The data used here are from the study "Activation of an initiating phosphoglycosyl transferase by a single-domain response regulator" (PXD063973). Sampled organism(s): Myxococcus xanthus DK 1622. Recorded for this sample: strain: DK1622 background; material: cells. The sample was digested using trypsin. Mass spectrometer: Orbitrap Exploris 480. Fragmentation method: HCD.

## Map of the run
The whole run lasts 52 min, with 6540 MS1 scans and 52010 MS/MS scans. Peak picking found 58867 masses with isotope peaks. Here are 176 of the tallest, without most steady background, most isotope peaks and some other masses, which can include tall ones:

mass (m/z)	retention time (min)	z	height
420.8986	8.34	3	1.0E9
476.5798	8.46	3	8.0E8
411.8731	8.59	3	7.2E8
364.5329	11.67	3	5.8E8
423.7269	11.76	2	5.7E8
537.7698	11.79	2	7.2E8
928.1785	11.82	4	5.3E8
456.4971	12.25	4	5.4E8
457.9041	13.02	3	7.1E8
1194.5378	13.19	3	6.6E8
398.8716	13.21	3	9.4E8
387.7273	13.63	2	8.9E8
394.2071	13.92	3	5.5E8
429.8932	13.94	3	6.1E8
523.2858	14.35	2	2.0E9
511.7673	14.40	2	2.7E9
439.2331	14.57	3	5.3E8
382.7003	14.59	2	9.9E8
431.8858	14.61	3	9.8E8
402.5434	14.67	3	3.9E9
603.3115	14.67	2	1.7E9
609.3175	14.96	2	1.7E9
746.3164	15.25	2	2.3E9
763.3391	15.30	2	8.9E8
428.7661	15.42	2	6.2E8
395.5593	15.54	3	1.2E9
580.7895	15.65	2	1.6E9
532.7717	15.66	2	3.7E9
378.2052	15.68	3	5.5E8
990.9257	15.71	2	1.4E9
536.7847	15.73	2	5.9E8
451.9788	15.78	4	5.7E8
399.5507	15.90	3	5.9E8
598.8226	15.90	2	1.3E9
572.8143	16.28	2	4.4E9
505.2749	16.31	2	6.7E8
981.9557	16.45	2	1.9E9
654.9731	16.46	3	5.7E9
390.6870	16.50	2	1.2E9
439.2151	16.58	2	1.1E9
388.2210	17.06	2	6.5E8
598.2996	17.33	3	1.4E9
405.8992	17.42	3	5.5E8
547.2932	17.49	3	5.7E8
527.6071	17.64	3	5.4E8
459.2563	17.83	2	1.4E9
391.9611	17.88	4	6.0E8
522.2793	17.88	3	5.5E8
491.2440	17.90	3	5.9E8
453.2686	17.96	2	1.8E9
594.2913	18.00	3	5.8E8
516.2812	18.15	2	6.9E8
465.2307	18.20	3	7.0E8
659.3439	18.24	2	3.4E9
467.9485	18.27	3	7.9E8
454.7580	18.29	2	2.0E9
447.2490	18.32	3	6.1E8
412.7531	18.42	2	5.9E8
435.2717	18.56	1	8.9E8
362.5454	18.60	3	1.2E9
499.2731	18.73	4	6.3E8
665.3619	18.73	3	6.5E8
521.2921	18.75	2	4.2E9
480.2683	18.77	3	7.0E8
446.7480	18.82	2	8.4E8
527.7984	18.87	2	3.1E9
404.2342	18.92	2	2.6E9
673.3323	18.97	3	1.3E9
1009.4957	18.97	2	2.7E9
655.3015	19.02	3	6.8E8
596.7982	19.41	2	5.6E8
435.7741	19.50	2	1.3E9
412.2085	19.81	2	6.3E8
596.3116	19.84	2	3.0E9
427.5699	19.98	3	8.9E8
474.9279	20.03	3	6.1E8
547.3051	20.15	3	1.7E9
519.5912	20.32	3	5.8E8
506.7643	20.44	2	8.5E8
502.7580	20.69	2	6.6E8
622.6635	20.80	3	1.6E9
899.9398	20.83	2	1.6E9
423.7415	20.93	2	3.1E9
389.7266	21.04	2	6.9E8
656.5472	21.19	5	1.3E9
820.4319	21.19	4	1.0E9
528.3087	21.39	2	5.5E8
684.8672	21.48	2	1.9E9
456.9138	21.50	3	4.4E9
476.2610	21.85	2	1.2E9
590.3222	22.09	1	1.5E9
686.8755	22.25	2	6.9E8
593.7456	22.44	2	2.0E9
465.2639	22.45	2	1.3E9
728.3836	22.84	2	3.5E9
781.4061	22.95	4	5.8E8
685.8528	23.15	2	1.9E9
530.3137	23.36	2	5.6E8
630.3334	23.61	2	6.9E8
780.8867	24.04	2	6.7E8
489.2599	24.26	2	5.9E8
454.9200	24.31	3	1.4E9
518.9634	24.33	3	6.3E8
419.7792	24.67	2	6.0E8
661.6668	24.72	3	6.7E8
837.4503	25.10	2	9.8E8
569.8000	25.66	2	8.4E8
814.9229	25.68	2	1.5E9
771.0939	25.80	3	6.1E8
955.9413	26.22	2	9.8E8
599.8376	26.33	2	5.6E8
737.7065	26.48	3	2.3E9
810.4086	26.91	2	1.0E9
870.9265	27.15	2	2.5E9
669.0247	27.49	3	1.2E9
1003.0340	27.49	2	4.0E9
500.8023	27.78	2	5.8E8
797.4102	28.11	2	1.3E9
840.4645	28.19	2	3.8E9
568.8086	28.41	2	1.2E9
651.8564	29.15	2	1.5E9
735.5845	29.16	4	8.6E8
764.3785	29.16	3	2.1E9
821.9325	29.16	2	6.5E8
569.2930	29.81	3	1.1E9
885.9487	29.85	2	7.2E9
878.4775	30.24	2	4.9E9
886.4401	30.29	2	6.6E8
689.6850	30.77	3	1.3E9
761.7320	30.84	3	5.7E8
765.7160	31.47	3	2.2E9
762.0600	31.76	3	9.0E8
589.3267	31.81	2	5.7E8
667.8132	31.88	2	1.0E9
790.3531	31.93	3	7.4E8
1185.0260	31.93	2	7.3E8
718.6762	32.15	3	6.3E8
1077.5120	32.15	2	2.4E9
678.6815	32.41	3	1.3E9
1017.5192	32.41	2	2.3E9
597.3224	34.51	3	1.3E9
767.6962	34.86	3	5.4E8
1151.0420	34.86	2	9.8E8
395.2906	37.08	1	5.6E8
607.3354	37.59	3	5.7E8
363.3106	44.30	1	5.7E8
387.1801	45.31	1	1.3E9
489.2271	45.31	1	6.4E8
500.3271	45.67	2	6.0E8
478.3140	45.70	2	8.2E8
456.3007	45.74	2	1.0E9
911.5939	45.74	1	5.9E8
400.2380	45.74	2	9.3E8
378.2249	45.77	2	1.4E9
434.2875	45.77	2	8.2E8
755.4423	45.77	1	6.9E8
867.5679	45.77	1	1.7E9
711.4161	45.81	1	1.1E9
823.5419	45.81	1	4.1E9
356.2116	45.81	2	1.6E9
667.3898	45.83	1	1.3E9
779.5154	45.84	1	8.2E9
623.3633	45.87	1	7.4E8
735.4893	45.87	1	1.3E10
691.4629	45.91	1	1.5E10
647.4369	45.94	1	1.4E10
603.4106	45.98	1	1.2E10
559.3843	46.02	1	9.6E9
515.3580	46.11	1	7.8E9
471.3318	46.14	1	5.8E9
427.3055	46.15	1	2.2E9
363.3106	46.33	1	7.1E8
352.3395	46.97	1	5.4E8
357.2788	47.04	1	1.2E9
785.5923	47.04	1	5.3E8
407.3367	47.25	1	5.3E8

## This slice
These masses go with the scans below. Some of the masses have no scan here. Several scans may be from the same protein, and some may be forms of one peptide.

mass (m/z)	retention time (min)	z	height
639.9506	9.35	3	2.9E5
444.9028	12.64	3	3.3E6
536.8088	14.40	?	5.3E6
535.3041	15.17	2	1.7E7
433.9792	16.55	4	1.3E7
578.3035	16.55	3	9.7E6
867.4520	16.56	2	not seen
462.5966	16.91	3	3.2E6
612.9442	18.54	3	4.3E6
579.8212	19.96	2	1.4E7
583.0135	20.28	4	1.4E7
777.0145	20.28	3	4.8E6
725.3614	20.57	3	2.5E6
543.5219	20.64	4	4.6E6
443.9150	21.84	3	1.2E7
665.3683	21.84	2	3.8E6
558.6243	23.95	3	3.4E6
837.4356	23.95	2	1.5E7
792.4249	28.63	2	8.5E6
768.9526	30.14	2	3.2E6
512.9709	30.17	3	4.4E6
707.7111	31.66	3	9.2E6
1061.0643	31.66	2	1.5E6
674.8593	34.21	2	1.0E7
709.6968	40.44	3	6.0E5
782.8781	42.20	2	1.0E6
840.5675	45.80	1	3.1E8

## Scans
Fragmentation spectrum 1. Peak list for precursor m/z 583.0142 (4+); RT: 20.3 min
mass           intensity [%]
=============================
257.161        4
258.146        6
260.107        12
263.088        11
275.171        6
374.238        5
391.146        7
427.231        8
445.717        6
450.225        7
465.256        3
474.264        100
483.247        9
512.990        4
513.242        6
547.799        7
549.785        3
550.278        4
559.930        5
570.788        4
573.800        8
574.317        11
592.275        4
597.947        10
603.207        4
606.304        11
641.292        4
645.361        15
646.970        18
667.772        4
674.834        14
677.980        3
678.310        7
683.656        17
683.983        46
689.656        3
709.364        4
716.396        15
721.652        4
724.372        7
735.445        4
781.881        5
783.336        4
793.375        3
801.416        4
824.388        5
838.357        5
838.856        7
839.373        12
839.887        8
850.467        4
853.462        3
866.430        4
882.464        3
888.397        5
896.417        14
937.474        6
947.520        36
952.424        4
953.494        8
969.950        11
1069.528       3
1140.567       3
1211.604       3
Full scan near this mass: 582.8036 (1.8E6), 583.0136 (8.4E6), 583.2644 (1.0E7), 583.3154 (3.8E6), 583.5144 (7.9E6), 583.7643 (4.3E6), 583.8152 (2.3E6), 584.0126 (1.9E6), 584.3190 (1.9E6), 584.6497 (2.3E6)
Identified fragments: 275.171 is y2 +QK | 374.238 is y3 +V | 574.317 is y5 +AE | 645.361 is y6 +A | 716.396 is y7 +A | 427.231 is y8^2+ +H | 1069.528 is y10 +SE | 1140.567 is y11 +A | 570.788 is y11^2+ | 1211.604 is y12 +A | 606.304 is y12^2+ | 674.834 is y13^2+ +H | 450.225 is y13^3+ | 724.372 is y14^2+ +V | 483.247 is y14^3+ | 781.881 is y15^2+ +D | 559.930 is y16^3+ +D | 896.417 is y17^2+ +N | 597.947 is y17^3+ | 969.950 is y18^2+ +F | 646.970 is y18^3+ | 689.656 is y19^3+ +Q | 263.088 is b2 +MM | 391.146 is b3 +Q | 257.161 is y2-H2O | 258.146 is y2-NH3
Proposed peptides:
1. MMQFNDDVHAASEHAAAEVQK	99%

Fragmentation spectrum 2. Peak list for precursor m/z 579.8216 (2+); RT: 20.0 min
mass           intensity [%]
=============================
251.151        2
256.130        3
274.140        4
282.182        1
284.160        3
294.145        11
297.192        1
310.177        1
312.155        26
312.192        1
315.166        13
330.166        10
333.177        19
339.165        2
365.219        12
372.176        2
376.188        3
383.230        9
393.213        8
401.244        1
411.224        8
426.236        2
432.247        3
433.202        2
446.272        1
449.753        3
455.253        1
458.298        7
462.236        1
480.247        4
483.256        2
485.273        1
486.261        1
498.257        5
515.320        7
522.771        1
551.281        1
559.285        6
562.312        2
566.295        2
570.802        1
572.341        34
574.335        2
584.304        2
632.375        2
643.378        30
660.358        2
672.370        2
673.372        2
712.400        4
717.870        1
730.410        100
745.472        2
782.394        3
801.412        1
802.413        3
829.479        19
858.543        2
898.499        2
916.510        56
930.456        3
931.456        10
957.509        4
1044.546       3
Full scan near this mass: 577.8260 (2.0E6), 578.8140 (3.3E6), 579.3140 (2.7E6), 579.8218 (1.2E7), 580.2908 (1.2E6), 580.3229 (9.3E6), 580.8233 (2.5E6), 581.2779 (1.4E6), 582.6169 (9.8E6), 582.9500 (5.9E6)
Identified fragments: 458.298 is y4 | 515.320 is y5 +G | 572.341 is y6 +G | 643.378 is y7 +A | 730.410 is y8 +S | 829.479 is y9 +V | 916.510 is y10 +S | 330.166 is b3 +ELS | 712.400 is y8-H2O | 898.499 is y10-H2O | 449.753 is y10-H2O^2+ | 312.155 is b3-H2O | 411.224 is b4-H2O | 498.257 is b5-H2O | 256.130 is int(SVS-H2O) | 274.140 is int(SVS) | 312.192 is int(PLT) | 315.166 is int(VSAG)
Proposed peptides:
1. ELSVSAGGPLTK	99%

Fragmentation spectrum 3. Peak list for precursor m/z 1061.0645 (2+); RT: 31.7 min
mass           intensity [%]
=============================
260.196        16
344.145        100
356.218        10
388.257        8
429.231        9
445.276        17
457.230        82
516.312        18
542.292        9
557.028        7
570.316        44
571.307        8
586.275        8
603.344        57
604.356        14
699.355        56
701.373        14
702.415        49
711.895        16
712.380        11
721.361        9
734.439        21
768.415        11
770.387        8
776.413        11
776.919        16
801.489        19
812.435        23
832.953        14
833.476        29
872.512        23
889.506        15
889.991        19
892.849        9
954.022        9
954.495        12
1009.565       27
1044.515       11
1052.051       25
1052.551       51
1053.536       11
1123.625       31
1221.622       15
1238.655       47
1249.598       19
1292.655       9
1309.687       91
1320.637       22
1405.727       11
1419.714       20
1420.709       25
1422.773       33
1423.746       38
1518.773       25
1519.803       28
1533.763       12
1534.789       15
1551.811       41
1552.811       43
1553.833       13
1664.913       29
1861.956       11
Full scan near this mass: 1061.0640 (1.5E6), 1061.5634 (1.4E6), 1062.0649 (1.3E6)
Identified fragments: 260.196 is y2 +LK | 388.257 is y4 +GA | 445.276 is y5 +G | 516.312 is y6 +A | 603.344 is y7 +S | 702.415 is y8 +V | 801.489 is y9 +V | 872.512 is y10 +A | 1009.565 is y11 +H | 1123.625 is y12 +N | 1238.655 is y13 +D | 1309.687 is y14 +A | 1422.773 is y15 +L | 711.895 is y15^2+ | 1551.811 is y16 +E | 776.413 is y16^2+ | 1664.913 is y17 +L | 832.953 is y17^2+ | 889.506 is y18^2+ +I | 954.022 is y19^2+ +E | 344.145 is b3 +DVE | 457.230 is b4 +I | 570.316 is b5 +L | 699.355 is b6 +E | 812.435 is b7 +L | 1249.598 is b11 | 1320.637 is b12 +A | 1419.714 is b13 +V | 1518.773 is b14 +V | 1861.956 is b19 | 1221.622 is y13-NH3 | 1292.655 is y14-NH3 | 1405.727 is y15-NH3 | 1534.789 is y16-NH3 | 1052.051 is precursor-H2O^2+ | 1052.551 is precursor-NH3^2+ | 356.218 is int(EIL) | 776.919 is y16^2+ isotope | 1420.709 is b13 isotope | 1552.811 is y16 isotope
Proposed peptides:
1. DVEILELADNHAVVSAGGALK	99%

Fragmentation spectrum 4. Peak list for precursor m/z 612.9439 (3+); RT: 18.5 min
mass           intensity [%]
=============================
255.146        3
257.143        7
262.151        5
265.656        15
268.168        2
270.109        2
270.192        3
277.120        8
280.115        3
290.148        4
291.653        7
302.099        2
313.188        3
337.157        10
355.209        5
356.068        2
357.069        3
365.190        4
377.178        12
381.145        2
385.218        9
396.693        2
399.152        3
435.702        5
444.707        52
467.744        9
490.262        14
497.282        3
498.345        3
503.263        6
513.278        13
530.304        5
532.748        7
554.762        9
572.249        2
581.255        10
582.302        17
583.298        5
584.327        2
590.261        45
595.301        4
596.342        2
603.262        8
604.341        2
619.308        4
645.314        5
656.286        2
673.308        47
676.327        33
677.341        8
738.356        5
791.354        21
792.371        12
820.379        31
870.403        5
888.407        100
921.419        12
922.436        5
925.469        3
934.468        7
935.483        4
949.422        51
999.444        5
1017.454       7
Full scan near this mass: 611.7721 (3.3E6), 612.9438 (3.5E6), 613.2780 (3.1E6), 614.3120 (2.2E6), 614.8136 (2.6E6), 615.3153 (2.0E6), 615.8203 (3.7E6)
Identified fragments: 290.148 is y2 +DR | 377.178 is y3 +S | 490.262 is y4 +I | 619.308 is y5 +E | 676.327 is y6 +G | 791.354 is y7 +D | 888.407 is y8 +P | 444.707 is y8^2+ | 1017.454 is y9 +E | 270.192 is b2 +RI | 385.218 is b3 +D | 513.278 is b4 +Q | 257.143 is b4^2+ | 673.308 is b5 +C[Carbamidomethyl] | 337.157 is b5^2+ | 820.379 is b6 +F | 949.422 is b7 +E | 581.255 is b9^2+ +PD | 870.403 is y8-H2O | 435.702 is y8-H2O^2+ | 999.444 is y9-H2O | 656.286 is b5-NH3 | 572.249 is b9-H2O^2+ | 645.314 is a5 | 270.109 is int(PDG) | 277.120 is int(FE) | 302.099 is int(DGE) | 399.152 is int(EPDG)
Proposed peptides:
1. RIDQC[Carbamidomethyl]FEPDGEISDR	99%

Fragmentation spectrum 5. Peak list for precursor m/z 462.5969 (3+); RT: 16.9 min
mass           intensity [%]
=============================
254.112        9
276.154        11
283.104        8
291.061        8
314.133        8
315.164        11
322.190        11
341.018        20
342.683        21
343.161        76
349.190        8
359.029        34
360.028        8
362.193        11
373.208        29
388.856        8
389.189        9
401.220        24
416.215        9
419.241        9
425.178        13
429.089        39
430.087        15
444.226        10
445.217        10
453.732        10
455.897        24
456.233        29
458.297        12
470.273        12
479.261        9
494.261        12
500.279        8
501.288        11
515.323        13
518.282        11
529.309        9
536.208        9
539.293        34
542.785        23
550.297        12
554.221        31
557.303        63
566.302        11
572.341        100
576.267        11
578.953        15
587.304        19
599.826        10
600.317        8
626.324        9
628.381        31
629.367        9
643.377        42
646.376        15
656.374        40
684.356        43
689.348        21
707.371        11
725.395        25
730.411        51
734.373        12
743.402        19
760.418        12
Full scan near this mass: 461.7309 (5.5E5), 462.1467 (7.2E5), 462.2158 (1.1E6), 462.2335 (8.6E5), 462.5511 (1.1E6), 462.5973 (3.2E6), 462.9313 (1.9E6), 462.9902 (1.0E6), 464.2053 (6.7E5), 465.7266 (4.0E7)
Against scan 2, the neutral mass is about 227.14 Da heavier. The peaks in common include that scan's y4, y5, y6, y7 and y8. Moved by the same mass: that scan's b3 to 557.303 (b5 here).
Identified fragments: 458.297 is y4 | 515.323 is y5 +G | 572.341 is y6 +G | 643.377 is y7 +A | 322.190 is y7^2+ | 730.411 is y8 +S | 470.273 is b4 | 557.303 is b5 +S | 656.374 is b6 +V | 743.402 is b7 +S | 539.293 is b5-H2O | 725.395 is b7-H2O | 456.233 is b10-NH3^2+ | 529.309 is a5 | 628.381 is a6 | 315.164 is int(VSAG)
Proposed peptides:
1. ARELSVSAGGPLTK	99%

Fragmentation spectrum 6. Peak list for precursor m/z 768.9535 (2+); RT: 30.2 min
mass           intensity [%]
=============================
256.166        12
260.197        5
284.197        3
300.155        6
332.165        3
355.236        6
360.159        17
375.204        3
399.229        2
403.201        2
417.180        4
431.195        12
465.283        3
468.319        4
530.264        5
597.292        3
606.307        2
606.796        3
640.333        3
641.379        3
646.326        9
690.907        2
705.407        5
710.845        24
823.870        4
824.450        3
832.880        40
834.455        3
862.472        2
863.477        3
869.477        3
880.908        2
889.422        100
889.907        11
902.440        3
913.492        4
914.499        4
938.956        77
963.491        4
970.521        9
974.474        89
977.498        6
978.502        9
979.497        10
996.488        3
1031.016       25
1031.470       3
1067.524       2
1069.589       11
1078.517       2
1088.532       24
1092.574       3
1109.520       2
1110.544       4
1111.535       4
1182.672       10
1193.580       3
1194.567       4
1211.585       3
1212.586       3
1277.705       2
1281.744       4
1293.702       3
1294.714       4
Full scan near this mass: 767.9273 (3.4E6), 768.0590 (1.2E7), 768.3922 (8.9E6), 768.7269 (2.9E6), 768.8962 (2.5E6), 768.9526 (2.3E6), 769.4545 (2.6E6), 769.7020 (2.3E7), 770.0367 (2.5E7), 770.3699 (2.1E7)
Identified fragments: 260.197 is y2 +LK | 869.477 is y7 | 970.521 is y8 +T | 1069.589 is y9 +V | 1182.672 is y10 +L | 1281.744 is y11 +V | 641.379 is y11^2+ | 690.907 is y12^2+ +V | 256.166 is b3 +GVV | 355.236 is b4 +V | 468.319 is b5 +L | 1277.705 is b12
Proposed peptides:
1. GVVVLVTTHLEELK	90%
Probably co-isolated: MDIAVIEDEGRDEEGNLVFR (3+), giving 360.159 is b3 | 431.195 is b4 | 530.264 is b5 | 705.407 is y6 | 963.491 is y8 | 1078.517 is y9

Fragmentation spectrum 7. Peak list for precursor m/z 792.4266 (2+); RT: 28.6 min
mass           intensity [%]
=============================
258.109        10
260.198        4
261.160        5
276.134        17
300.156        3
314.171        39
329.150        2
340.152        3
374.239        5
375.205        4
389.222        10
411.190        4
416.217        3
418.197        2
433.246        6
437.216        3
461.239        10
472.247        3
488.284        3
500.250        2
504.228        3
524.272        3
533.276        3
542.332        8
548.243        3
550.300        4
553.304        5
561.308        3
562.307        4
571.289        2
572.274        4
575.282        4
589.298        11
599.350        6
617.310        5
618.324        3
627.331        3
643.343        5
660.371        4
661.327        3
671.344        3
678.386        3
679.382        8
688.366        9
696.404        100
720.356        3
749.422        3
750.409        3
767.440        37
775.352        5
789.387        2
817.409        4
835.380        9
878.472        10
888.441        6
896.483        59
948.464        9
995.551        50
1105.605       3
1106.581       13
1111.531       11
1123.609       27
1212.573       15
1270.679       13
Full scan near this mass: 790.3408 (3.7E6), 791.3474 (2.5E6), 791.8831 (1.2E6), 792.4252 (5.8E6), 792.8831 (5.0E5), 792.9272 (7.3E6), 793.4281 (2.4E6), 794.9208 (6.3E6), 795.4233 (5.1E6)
Identified fragments: 260.198 is y2 +LK | 374.239 is y3 +N | 542.332 is y5 +PA | 599.350 is y6 +G | 696.404 is y7 +P | 767.440 is y8 +A | 896.483 is y9 +E | 995.551 is y10 +V | 1123.609 is y11 +Q | 562.307 is y11^2+ | 1270.679 is y12 +F | 314.171 is b3 +AEL | 461.239 is b4 +F | 589.298 is b5 +Q | 688.366 is b6 +V | 817.409 is b7 +E | 888.441 is b8 +A | 679.382 is y7-NH3 | 750.409 is y8-NH3 | 878.472 is y9-H2O | 1105.605 is y11-H2O | 1106.581 is y11-NH3 | 553.304 is y11-H2O^2+ | 627.331 is y12-NH3^2+ | 571.289 is b5-H2O | 572.274 is b5-NH3 | 671.344 is b6-NH3 | 433.246 is a4 | 660.371 is a6 | 261.160 is int(LF) | 276.134 is int(FQ) | 300.156 is int(VEA) | 375.205 is int(FQV) | 437.216 is int(PGPAN) | 488.284 is int(LFQV) | 550.300 is int(PGPANL)
Proposed peptides:
1. AELFQVEAPGPANLK	99%
Probably co-isolated: GAEITYIDELTSDR (2+), giving 258.109 is b3 | 720.356 is y6 | 835.380 is y7 | 948.464 is y8 | 1111.531 is y9 | 1212.573 is y10

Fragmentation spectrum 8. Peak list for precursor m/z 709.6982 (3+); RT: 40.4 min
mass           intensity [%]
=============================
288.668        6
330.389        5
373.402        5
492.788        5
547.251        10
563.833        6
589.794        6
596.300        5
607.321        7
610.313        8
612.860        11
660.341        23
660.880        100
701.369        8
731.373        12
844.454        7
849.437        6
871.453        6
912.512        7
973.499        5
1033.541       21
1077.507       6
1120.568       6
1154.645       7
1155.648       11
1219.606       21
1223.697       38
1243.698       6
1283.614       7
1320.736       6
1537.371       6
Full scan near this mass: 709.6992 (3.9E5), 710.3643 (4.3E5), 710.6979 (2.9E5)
Identified fragments: 547.251 is y5 | 660.341 is y6 +L | 731.373 is y7 +A | 844.454 is y8 +I | 973.499 is y9 +E | 1120.568 is y10 +F | 610.313 is y11^2+ +V | 1283.614 is b13
Proposed peptides:
1. GTPAPAGVEQVFEIALDGAER	90%

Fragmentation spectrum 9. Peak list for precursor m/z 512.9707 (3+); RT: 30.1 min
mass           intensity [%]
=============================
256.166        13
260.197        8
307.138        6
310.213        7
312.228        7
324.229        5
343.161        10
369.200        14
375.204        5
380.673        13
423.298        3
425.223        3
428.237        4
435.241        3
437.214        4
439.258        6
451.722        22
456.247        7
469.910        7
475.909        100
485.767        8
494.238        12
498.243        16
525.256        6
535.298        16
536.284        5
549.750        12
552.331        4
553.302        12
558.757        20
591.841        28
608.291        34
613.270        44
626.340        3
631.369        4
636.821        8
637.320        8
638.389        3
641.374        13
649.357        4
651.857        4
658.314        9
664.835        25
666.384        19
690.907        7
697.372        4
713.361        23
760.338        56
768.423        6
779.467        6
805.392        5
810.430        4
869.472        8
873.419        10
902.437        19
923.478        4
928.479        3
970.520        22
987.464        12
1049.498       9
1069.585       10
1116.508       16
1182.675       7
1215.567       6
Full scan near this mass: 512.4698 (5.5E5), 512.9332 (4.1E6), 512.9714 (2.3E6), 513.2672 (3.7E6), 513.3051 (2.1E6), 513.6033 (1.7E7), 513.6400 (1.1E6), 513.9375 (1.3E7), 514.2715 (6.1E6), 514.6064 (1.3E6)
Same neutral mass as scan 6, in a different charge state and at about the same time. Recurring here: scan 6's b3, y2, y7, y8, y9, y10, y11^2+ and y12^2+.
Identified fragments: 260.197 is y2 +LK | 631.369 is y5 +LEE | 768.423 is y6 +H | 869.472 is y7 +T | 435.241 is y7^2+ | 970.520 is y8 +T | 485.767 is y8^2+ | 1069.585 is y9 +V | 535.298 is y9^2+ | 1182.675 is y10 +L | 591.841 is y10^2+ | 641.374 is y11^2+ +V | 690.907 is y12^2+ +V | 256.166 is b3 +GVV
Proposed peptides:
1. GVVVLVTTHLEELK	99%

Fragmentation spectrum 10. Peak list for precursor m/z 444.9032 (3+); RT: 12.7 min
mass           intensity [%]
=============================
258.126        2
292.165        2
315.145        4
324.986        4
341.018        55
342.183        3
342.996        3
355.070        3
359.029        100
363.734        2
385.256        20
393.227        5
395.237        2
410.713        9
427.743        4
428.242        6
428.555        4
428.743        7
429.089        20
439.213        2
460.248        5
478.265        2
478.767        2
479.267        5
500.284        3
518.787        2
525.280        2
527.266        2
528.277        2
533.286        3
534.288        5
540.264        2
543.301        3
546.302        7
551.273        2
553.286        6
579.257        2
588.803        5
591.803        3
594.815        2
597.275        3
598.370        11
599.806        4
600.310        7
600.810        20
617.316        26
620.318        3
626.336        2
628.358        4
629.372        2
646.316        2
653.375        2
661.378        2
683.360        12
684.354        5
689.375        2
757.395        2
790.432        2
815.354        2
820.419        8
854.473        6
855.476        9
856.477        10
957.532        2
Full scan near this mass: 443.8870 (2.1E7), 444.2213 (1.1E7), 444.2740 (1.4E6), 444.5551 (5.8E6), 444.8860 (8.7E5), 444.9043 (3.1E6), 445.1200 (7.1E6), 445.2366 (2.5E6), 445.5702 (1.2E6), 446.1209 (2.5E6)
Identified fragments: 546.302 is y5 | 683.360 is y6 +H | 342.183 is y6^2+ | 820.419 is y7 +H | 410.713 is y7^2+ | 460.248 is y8^2+ +V | 553.286 is y9^2+ +W | 588.803 is y10^2+ +A | 617.316 is y11^2+ +G
Proposed peptides:
1. VGAWVHHSGLNR	99%

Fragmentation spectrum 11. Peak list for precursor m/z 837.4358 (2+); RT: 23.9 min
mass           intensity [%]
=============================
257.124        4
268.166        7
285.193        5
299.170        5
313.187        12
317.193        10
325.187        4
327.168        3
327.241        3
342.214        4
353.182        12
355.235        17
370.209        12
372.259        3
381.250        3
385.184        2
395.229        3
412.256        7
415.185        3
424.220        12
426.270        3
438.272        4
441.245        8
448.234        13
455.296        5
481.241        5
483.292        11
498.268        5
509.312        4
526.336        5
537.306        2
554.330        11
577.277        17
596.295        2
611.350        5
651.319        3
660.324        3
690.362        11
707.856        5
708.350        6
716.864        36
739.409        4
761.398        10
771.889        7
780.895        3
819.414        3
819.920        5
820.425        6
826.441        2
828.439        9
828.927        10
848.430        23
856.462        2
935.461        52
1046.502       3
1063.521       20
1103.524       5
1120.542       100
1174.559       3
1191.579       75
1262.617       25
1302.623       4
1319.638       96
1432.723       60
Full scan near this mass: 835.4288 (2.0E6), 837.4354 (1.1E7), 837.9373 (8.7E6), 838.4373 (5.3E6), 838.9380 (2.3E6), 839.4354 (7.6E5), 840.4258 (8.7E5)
Identified fragments: 317.193 is y3 +AAR | 448.234 is y4 +M | 577.277 is y5 +E | 690.362 is y6 +I | 761.398 is y7 +A | 848.430 is y8 +S | 935.461 is y9 +S | 1063.521 is y10 +Q | 1120.542 is y11 +G | 1191.579 is y12 +A | 596.295 is y12^2+ | 1262.617 is y13 +A | 1319.638 is y14 +G | 660.324 is y14^2+ | 1432.723 is y15 +I | 716.864 is y15^2+ | 780.895 is y16^2+ +Q | 355.235 is b3 +LQI | 412.256 is b4 +G | 483.292 is b5 +A | 554.330 is b6 +A | 611.350 is b7 +G | 739.409 is b8 +Q | 826.441 is b9 +S | 1046.502 is y10-NH3 | 1103.524 is y11-NH3 | 1174.559 is y12-NH3 | 1302.623 is y14-NH3 | 651.319 is y14-H2O^2+ | 707.856 is y15-H2O^2+ | 708.350 is y15-NH3^2+ | 771.889 is y16-H2O^2+ | 395.229 is b4-NH3 | 537.306 is b6-NH3 | 327.241 is a3 | 455.296 is a5 | 526.336 is a6 | 828.927 is precursor-NH3^2+ | 257.124 is int(AGQ) | 299.170 is int(QIG) | 313.187 is int(IGAA) | 370.209 is int(QIGA)
Proposed peptides:
1. LQIGAAGQSSAIEMAAR	99%

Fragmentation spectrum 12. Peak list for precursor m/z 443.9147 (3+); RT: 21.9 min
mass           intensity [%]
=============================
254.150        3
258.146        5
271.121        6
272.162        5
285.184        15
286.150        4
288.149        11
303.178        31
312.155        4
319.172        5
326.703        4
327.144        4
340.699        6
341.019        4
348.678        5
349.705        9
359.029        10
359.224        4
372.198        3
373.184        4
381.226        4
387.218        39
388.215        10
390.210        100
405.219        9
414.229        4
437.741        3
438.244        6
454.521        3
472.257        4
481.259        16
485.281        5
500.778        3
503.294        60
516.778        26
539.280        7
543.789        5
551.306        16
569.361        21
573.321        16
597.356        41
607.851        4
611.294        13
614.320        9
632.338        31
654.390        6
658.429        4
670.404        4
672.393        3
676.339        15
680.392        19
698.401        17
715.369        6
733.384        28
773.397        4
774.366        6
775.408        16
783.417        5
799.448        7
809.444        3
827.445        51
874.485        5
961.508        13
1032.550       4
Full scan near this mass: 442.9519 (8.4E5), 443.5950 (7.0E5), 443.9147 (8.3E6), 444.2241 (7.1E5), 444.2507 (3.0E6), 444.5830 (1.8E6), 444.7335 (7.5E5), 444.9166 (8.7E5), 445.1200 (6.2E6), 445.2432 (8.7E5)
Identified fragments: 303.178 is y3 +GAR | 390.210 is y4 +S | 503.294 is y5 +L | 632.338 is y6 +E | 733.384 is y7 +T | 288.149 is b2 +MR | 387.218 is b3 +V | 597.356 is b5 +PI | 698.401 is b6 +T | 349.705 is b6^2+ | 827.445 is b7 +E | 414.229 is b7^2+ | 286.150 is y3-NH3 | 372.198 is y4-H2O | 373.184 is y4-NH3 | 485.281 is y5-H2O | 614.320 is y6-H2O | 715.369 is y7-H2O | 271.121 is b2-NH3 | 680.392 is b6-H2O | 340.699 is b6-H2O^2+ | 405.219 is b7-H2O^2+ | 359.224 is a3 | 569.361 is a5 | 670.404 is a6 | 799.448 is a7 | 438.244 is precursor-NH3^3+ | 258.146 is int(LSG)
Proposed peptides:
1. MRVPITELSGAR	99%

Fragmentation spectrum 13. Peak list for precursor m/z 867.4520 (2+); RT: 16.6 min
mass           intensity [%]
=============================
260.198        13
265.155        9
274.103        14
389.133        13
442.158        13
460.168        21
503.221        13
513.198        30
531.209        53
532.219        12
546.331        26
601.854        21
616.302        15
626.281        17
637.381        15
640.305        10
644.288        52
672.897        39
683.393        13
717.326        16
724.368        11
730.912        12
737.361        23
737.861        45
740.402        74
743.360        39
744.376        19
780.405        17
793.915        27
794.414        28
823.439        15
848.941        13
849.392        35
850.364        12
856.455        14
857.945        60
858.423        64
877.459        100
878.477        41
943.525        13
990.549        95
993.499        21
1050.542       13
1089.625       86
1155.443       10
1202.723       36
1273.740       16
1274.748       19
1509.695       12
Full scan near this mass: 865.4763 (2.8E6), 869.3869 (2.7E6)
Identified fragments: 260.198 is y2 +LK | 546.331 is y6 | 683.393 is y7 +H | 740.402 is y8 +G | 877.459 is y9 +H | 990.549 is y10 +I | 1089.625 is y11 +V | 1202.723 is y12 +L | 601.854 is y12^2+ | 1273.740 is y13 +A | 637.381 is y13^2+ | 672.897 is y14^2+ +A | 823.439 is y17^2+ +GED | 274.103 is b3 +SGE | 389.133 is b4 +D | 460.168 is b5 +A | 531.209 is b6 +A | 644.288 is b7 +L | 743.360 is b8 +V | 856.455 is b9 +I | 993.499 is b10 +H | 1050.542 is b11 +G | 737.361 is b16^2+ | 793.915 is b17^2+ +L | 442.158 is b5-H2O | 513.198 is b6-H2O | 626.281 is b7-H2O | 857.945 is precursor-H2O^2+ | 858.423 is precursor-NH3^2+ | 737.861 is b16^2+ isotope | 794.414 is b17^2+ isotope | 1274.748 is y13 isotope
Proposed peptides:
1. SGEDAALVIHGHGTGALK at M+1	99%

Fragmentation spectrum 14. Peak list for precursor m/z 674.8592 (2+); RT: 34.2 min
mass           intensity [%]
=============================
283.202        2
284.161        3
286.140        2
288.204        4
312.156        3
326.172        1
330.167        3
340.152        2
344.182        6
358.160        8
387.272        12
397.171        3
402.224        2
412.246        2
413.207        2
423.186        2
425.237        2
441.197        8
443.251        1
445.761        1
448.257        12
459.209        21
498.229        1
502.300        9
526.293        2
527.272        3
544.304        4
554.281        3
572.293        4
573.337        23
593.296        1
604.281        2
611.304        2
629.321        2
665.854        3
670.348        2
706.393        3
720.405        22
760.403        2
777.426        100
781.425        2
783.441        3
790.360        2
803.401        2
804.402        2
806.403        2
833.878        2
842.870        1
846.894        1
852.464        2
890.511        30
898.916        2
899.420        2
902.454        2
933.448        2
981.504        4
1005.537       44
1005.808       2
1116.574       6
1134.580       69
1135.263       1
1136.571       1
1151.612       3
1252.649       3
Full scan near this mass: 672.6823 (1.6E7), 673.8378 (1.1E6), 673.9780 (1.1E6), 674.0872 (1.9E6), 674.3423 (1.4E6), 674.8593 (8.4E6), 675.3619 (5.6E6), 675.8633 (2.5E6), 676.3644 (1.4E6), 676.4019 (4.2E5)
Identified fragments: 288.204 is y2 +LR | 387.272 is y3 +V | 502.300 is y4 +D | 573.337 is y5 +A | 720.405 is y6 +F | 777.426 is y7 +G | 890.511 is y8 +L | 445.761 is y8^2+ | 1005.537 is y9 +D | 1134.580 is y10 +E | 344.182 is b3 +TLE | 459.209 is b4 +D | 572.293 is b5 +L | 760.403 is y7-NH3 | 1116.574 is y10-H2O | 326.172 is b3-H2O | 441.197 is b4-H2O | 554.281 is b5-H2O | 611.304 is b6-H2O | 665.854 is precursor-H2O^2+ | 286.140 is int(DLG) | 340.152 is int(LED-H2O) | 358.160 is int(LED)
Proposed peptides:
1. TLEDLGFADVLR	99%

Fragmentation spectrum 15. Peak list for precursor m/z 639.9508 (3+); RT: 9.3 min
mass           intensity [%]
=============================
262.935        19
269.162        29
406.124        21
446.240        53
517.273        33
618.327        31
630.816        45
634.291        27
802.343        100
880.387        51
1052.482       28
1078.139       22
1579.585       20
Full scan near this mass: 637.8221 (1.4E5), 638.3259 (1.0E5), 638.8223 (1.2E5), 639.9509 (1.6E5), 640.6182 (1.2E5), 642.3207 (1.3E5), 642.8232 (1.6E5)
Identified fragments: 446.240 is y4 | 517.273 is y5 +A | 618.327 is y6 +T | 1052.482 is y10 | 802.343 is y15^2+ | 880.387 is y17^2+ +GV
Proposed peptides:
1. GTGVNQDGHSESMTAPSSR	90%

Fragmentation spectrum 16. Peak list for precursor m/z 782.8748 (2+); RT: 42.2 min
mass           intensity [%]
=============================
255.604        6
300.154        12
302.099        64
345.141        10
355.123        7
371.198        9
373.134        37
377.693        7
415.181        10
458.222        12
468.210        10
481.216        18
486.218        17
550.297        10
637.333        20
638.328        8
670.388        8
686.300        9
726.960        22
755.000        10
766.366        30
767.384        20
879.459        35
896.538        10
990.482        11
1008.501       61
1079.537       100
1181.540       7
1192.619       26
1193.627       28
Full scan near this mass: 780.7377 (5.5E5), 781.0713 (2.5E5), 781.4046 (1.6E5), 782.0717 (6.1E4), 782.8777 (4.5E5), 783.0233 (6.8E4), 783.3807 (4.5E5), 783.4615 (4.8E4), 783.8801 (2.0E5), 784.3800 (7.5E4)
Identified fragments: 550.297 is y4 | 637.333 is y5 +S | 766.366 is y6 +E | 879.459 is y7 +L | 1008.501 is y8 +E | 1079.537 is y9 +A | 1192.619 is y10 +L | 302.099 is b3 +ADD | 373.134 is b4 +A | 486.218 is b5 +L | 686.300 is b7 +AE | 990.482 is y8-H2O | 355.123 is b4-H2O | 468.210 is b5-H2O | 345.141 is a4 | 458.222 is a5 | 300.154 is int(DAL) | 415.181 is int(DDAL) | 1193.627 is y10 isotope
Proposed peptides:
1. ADDALAELESFLDR	99%

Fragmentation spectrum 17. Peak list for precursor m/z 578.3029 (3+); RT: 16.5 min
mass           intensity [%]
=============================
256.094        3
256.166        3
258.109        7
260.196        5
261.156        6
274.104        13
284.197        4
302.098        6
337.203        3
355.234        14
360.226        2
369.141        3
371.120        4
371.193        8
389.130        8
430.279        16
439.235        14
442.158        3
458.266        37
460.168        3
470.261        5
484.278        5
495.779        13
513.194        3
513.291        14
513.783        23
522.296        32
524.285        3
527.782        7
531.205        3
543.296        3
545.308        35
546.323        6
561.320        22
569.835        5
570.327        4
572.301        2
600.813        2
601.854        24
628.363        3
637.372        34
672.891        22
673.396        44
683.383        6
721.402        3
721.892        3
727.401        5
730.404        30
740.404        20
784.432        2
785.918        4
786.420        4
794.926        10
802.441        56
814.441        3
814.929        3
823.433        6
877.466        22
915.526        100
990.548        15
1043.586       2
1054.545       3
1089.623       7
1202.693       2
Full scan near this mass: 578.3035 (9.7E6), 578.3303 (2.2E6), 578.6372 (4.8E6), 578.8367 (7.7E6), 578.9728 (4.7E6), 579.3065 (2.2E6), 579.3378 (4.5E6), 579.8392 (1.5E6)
Identified fragments: 260.196 is y2 +LK | 546.323 is y6 | 683.383 is y7 +H | 740.404 is y8 +G | 877.466 is y9 +H | 439.235 is y9^2+ | 990.548 is y10 +I | 495.779 is y10^2+ | 1089.623 is y11 +V | 545.308 is y11^2+ | 1202.693 is y12 +L | 601.854 is y12^2+ | 637.372 is y13^2+ +A | 672.891 is y14^2+ +A | 730.404 is y15^2+ +D | 794.926 is y16^2+ +E | 823.433 is y17^2+ +G | 274.104 is b3 +SGE | 389.130 is b4 +D | 460.168 is b5 +A | 531.205 is b6 +A | 628.363 is y13-H2O^2+ | 721.402 is y15-H2O^2+ | 721.892 is y15-NH3^2+ | 785.918 is y16-H2O^2+ | 786.420 is y16-NH3^2+ | 814.929 is y17-NH3^2+ | 256.094 is b3-H2O | 371.120 is b4-H2O | 442.158 is b5-H2O | 513.194 is b6-H2O | 572.301 is precursor-H2O^3+ | 256.166 is int(AAL) | 258.109 is int(DAA) | 284.197 is int(ALV) | 302.098 is int(GED) | 371.193 is int(DAAL)
Proposed peptides:
1. SGEDAALVIHGHGTGALK	99%
Probably co-isolated: LQIEKDALAR (2+), giving 355.234 is b3 | 430.279 is y4 | 484.278 is b4 | 673.396 is y6 | 727.401 is b6 | 802.441 is y7 | 915.526 is y8 | 1043.586 is y9

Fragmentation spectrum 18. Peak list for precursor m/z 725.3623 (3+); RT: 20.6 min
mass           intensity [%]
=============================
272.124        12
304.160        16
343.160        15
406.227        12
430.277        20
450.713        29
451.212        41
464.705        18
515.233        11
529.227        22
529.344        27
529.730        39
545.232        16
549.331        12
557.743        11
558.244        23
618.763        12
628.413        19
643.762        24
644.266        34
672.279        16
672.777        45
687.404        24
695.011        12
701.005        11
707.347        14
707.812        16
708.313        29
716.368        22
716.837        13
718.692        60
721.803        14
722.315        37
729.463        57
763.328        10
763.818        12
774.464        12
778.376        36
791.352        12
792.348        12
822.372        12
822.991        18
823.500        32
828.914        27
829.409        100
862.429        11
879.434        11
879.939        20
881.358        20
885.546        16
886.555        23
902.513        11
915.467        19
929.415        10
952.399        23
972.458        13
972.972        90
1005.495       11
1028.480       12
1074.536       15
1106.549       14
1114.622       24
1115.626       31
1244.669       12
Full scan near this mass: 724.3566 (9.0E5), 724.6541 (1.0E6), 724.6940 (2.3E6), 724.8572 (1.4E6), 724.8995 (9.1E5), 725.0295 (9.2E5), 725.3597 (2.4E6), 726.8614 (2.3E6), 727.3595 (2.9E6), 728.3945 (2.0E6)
Identified fragments: 430.277 is y4 | 529.344 is y5 +V | 628.413 is y6 +V | 729.463 is y7 +T | 885.546 is y9 +GV | 1114.622 is y12 +GGD | 451.212 is b3 +MYR | 791.352 is b7 | 464.705 is b8^2+ +H | 529.227 is b9^2+ +E | 557.743 is b10^2+ +G | 643.762 is b12^2+ +GD | 672.279 is b13^2+ +G | 721.803 is b14^2+ +V | 763.328 is b15-H2O^2+ | 763.818 is b15-NH3^2+ | 718.692 is precursor-NH3^3+ | 272.124 is int(DGV) | 529.730 is b9^2+ isotope | 558.244 is b10^2+ isotope | 644.266 is b12^2+ isotope | 672.777 is b13^2+ isotope | 886.555 is y9 isotope | 1115.626 is y12 isotope
Proposed peptides:
1. MYRPGEGHEGGDGVTVVALRA at M+3	99%

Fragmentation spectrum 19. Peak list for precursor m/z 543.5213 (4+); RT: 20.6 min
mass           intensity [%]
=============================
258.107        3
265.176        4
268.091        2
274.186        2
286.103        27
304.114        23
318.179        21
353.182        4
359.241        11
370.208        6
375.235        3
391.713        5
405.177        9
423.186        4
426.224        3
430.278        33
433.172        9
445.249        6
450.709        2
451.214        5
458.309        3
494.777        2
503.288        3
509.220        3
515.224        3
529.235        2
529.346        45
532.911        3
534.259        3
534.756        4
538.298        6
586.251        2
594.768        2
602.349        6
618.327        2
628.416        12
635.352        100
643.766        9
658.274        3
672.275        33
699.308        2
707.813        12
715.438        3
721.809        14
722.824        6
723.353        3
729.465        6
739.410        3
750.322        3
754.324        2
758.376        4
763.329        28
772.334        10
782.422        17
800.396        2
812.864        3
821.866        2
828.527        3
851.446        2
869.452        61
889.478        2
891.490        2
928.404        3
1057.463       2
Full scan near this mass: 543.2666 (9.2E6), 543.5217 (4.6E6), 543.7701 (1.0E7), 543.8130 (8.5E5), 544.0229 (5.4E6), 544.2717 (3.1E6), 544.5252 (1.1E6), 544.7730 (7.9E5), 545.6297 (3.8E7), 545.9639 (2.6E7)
Identified fragments: 359.241 is y3 +LRA | 430.278 is y4 +A | 529.346 is y5 +V | 265.176 is y5^2+ | 628.416 is y6 +V | 729.465 is y7 +T | 828.527 is y8 +V | 451.214 is b3 +MYR | 928.404 is b8 | 1057.463 is b9 +E | 529.235 is b9^2+ | 586.251 is b11^2+ +GG | 643.766 is b12^2+ +D | 672.275 is b13^2+ +G | 721.809 is b14^2+ +V | 772.334 is b15^2+ +T | 515.224 is b15^3+ | 821.866 is b16^2+ +V | 763.329 is b15-H2O^2+ | 812.864 is b16-H2O^2+
Proposed peptides:
1. MYRPGEGHEGGDGVTVVALRA	99%

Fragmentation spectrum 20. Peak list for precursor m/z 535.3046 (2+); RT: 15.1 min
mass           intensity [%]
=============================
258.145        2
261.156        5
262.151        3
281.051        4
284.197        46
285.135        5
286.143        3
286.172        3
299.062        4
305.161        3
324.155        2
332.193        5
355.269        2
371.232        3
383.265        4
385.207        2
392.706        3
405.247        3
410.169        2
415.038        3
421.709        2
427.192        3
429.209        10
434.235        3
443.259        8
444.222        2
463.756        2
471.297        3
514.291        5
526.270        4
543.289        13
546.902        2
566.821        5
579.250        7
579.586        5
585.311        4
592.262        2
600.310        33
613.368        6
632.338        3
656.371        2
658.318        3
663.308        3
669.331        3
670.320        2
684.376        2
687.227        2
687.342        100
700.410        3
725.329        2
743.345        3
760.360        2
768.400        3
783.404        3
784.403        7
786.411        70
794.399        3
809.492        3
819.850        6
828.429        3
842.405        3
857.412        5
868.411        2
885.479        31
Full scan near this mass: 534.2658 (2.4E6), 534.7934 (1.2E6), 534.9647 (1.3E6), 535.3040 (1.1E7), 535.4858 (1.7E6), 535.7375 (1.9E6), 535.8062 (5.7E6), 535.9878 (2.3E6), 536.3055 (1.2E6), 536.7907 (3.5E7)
Identified fragments: 261.156 is y3 +GGK | 332.193 is y4 +A | 543.289 is y6 +PN | 600.310 is y7 +G | 687.342 is y8 +S | 786.411 is y9 +V | 885.479 is y10 +V | 284.197 is b3 +ALV | 383.265 is b4 +V | 429.209 is y5-NH3 | 669.331 is y8-H2O | 670.320 is y8-NH3 | 768.400 is y9-H2O | 434.235 is y10-H2O^2+ | 355.269 is a4
Proposed peptides:
1. ALVVSGPNAGGK	99%

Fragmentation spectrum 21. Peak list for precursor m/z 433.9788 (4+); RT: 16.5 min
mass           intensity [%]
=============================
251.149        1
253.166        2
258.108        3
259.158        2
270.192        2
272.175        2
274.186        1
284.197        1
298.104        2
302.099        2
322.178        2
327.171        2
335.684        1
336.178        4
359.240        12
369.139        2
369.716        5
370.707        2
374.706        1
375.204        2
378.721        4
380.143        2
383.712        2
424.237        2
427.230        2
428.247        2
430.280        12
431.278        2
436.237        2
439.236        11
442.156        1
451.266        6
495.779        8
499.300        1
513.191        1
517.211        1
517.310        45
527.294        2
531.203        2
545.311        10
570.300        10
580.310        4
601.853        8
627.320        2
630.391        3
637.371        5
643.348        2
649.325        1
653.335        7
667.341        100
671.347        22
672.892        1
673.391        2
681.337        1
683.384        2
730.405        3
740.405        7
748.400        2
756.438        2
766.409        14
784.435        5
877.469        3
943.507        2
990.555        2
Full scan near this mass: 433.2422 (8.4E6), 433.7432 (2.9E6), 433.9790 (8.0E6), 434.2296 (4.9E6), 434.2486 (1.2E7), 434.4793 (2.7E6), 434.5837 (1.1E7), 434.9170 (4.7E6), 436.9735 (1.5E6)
The same neutral mass as scan 17, at another charge and at about the same time. The peaks in common include scan 17's y9^2+, y10, y10^2+, y11^2+, y12^2+, y13^2+, y14^2+ and y15^2+.
Identified fragments: 683.384 is y7 | 740.405 is y8 +G | 370.707 is y8^2+ | 877.469 is y9 +H | 439.236 is y9^2+ | 990.555 is y10 +I | 495.779 is y10^2+ | 545.311 is y11^2+ +V | 601.853 is y12^2+ +L | 637.371 is y13^2+ +A | 672.892 is y14^2+ +A | 730.405 is y15^2+ +D | 531.203 is b6 | 442.156 is b5-H2O | 513.191 is b6-H2O | 673.391 is y14^2+ isotope
Proposed peptides:
1. SGEDAALVIHGHGTGALK	99%
Probably co-isolated: IRQGDTLSAIAR (3+), giving 270.192 is b2 | 359.240 is y3 | 430.280 is y4 | 517.310 is y5 | 570.300 is b5 | 630.391 is y6 | 671.347 is b6 | 784.435 is b7

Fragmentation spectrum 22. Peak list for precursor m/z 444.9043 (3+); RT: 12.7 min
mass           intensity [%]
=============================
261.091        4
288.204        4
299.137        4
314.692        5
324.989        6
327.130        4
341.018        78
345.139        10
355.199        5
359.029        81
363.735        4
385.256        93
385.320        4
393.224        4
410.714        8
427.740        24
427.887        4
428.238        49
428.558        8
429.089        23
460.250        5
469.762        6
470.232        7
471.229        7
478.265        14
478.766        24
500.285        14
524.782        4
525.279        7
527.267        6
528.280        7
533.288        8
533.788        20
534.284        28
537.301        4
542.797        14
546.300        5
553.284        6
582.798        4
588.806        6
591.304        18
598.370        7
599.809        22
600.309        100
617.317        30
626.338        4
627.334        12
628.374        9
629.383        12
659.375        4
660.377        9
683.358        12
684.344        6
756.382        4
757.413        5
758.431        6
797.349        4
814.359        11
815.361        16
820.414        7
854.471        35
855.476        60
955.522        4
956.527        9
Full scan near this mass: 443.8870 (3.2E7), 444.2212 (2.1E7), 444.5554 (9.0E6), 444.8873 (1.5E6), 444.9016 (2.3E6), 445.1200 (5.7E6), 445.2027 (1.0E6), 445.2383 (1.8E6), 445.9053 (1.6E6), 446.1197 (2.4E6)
Same precursor as scan 10 and at about the same time. Recurring here: scan 10's y5, y6, y7, y7^2+, y8^2+, y9^2+, y10^2+ and y11^2+.
Identified fragments: 546.300 is y5 | 683.358 is y6 +H | 820.414 is y7 +H | 410.714 is y7^2+ | 460.250 is y8^2+ +V | 553.284 is y9^2+ +W | 588.806 is y10^2+ +A | 617.317 is y11^2+ +G | 528.280 is y5-H2O
Proposed peptides:
1. VGAWVHHSGLNR	90%
Probably co-isolated: MDQTPEKDPLR (3+), giving 288.204 is y2 | 385.256 is y3 | 500.285 is y4 | 628.374 is y5 | 854.471 is y7 | 955.522 is y8

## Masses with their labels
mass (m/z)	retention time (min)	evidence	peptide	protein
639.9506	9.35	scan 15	GTGVNQDGHSESMTAPSSR	mchA
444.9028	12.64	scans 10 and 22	VGAWVHHSGLNR	mutS2
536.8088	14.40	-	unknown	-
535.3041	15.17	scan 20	ALVVSGPNAGGK	mutS2
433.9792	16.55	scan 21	SGEDAALVIHGHGTGALK	mutS2
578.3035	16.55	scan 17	SGEDAALVIHGHGTGALK	mutS2
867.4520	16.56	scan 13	SGEDAALVIHGHGTGALK at M+1	mutS2
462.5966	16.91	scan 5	ARELSVSAGGPLTK	mutS2
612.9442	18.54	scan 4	RIDQC[Carbamidomethyl]FEPDGEISDR	mutS2
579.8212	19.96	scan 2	ELSVSAGGPLTK	mutS2
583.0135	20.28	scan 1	MMQFNDDVHAASEHAAAEVQK	mutS2
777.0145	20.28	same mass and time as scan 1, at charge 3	MMQFNDDVHAASEHAAAEVQK	mutS2
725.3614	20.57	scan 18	MYRPGEGHEGGDGVTVVALRA at M+3	mutS2
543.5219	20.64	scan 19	MYRPGEGHEGGDGVTVVALRA	mutS2
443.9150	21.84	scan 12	MRVPITELSGAR	mutS2
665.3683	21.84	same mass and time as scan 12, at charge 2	MRVPITELSGAR	mutS2
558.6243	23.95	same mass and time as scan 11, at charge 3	LQIGAAGQSSAIEMAAR	mutS2
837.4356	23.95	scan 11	LQIGAAGQSSAIEMAAR	mutS2
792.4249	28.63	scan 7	AELFQVEAPGPANLK	mutS2
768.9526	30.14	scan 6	GVVVLVTTHLEELK	mutS2
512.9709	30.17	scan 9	GVVVLVTTHLEELK	mutS2
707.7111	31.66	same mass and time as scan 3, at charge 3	DVEILELADNHAVVSAGGALK	mutS2
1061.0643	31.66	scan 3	DVEILELADNHAVVSAGGALK	mutS2
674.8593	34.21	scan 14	TLEDLGFADVLR	mutS2
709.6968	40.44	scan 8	GTPAPAGVEQVFEIALDGAER	mchA
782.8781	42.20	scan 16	ADDALAELESFLDR	mutS2
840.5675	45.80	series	likely a PEG-type polymer or detergent, in a series with steps of C2H4O	-

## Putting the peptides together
- Scans 1, 2, 3, 4, 5, 6, 7, 9, 10, 11, 12, 13, 14, 16, 17, 18, 19, 20, 21 and 22: 15 peptides of Endonuclease MutS2 (mutS2, Q1D4Q8). These scans cover residues 9-20, 136-150, 333-344, 444-457, 484-500, 511-524, 572-592, 629-688, 732-745, 749-766 and 781-801 of its 801 residues.
- Scans 8 and 15: 2 peptides of Polyketide synthase (mchA, Q1D518). These scans cover residues 275-293 and 1416-1436 of its 2152 residues.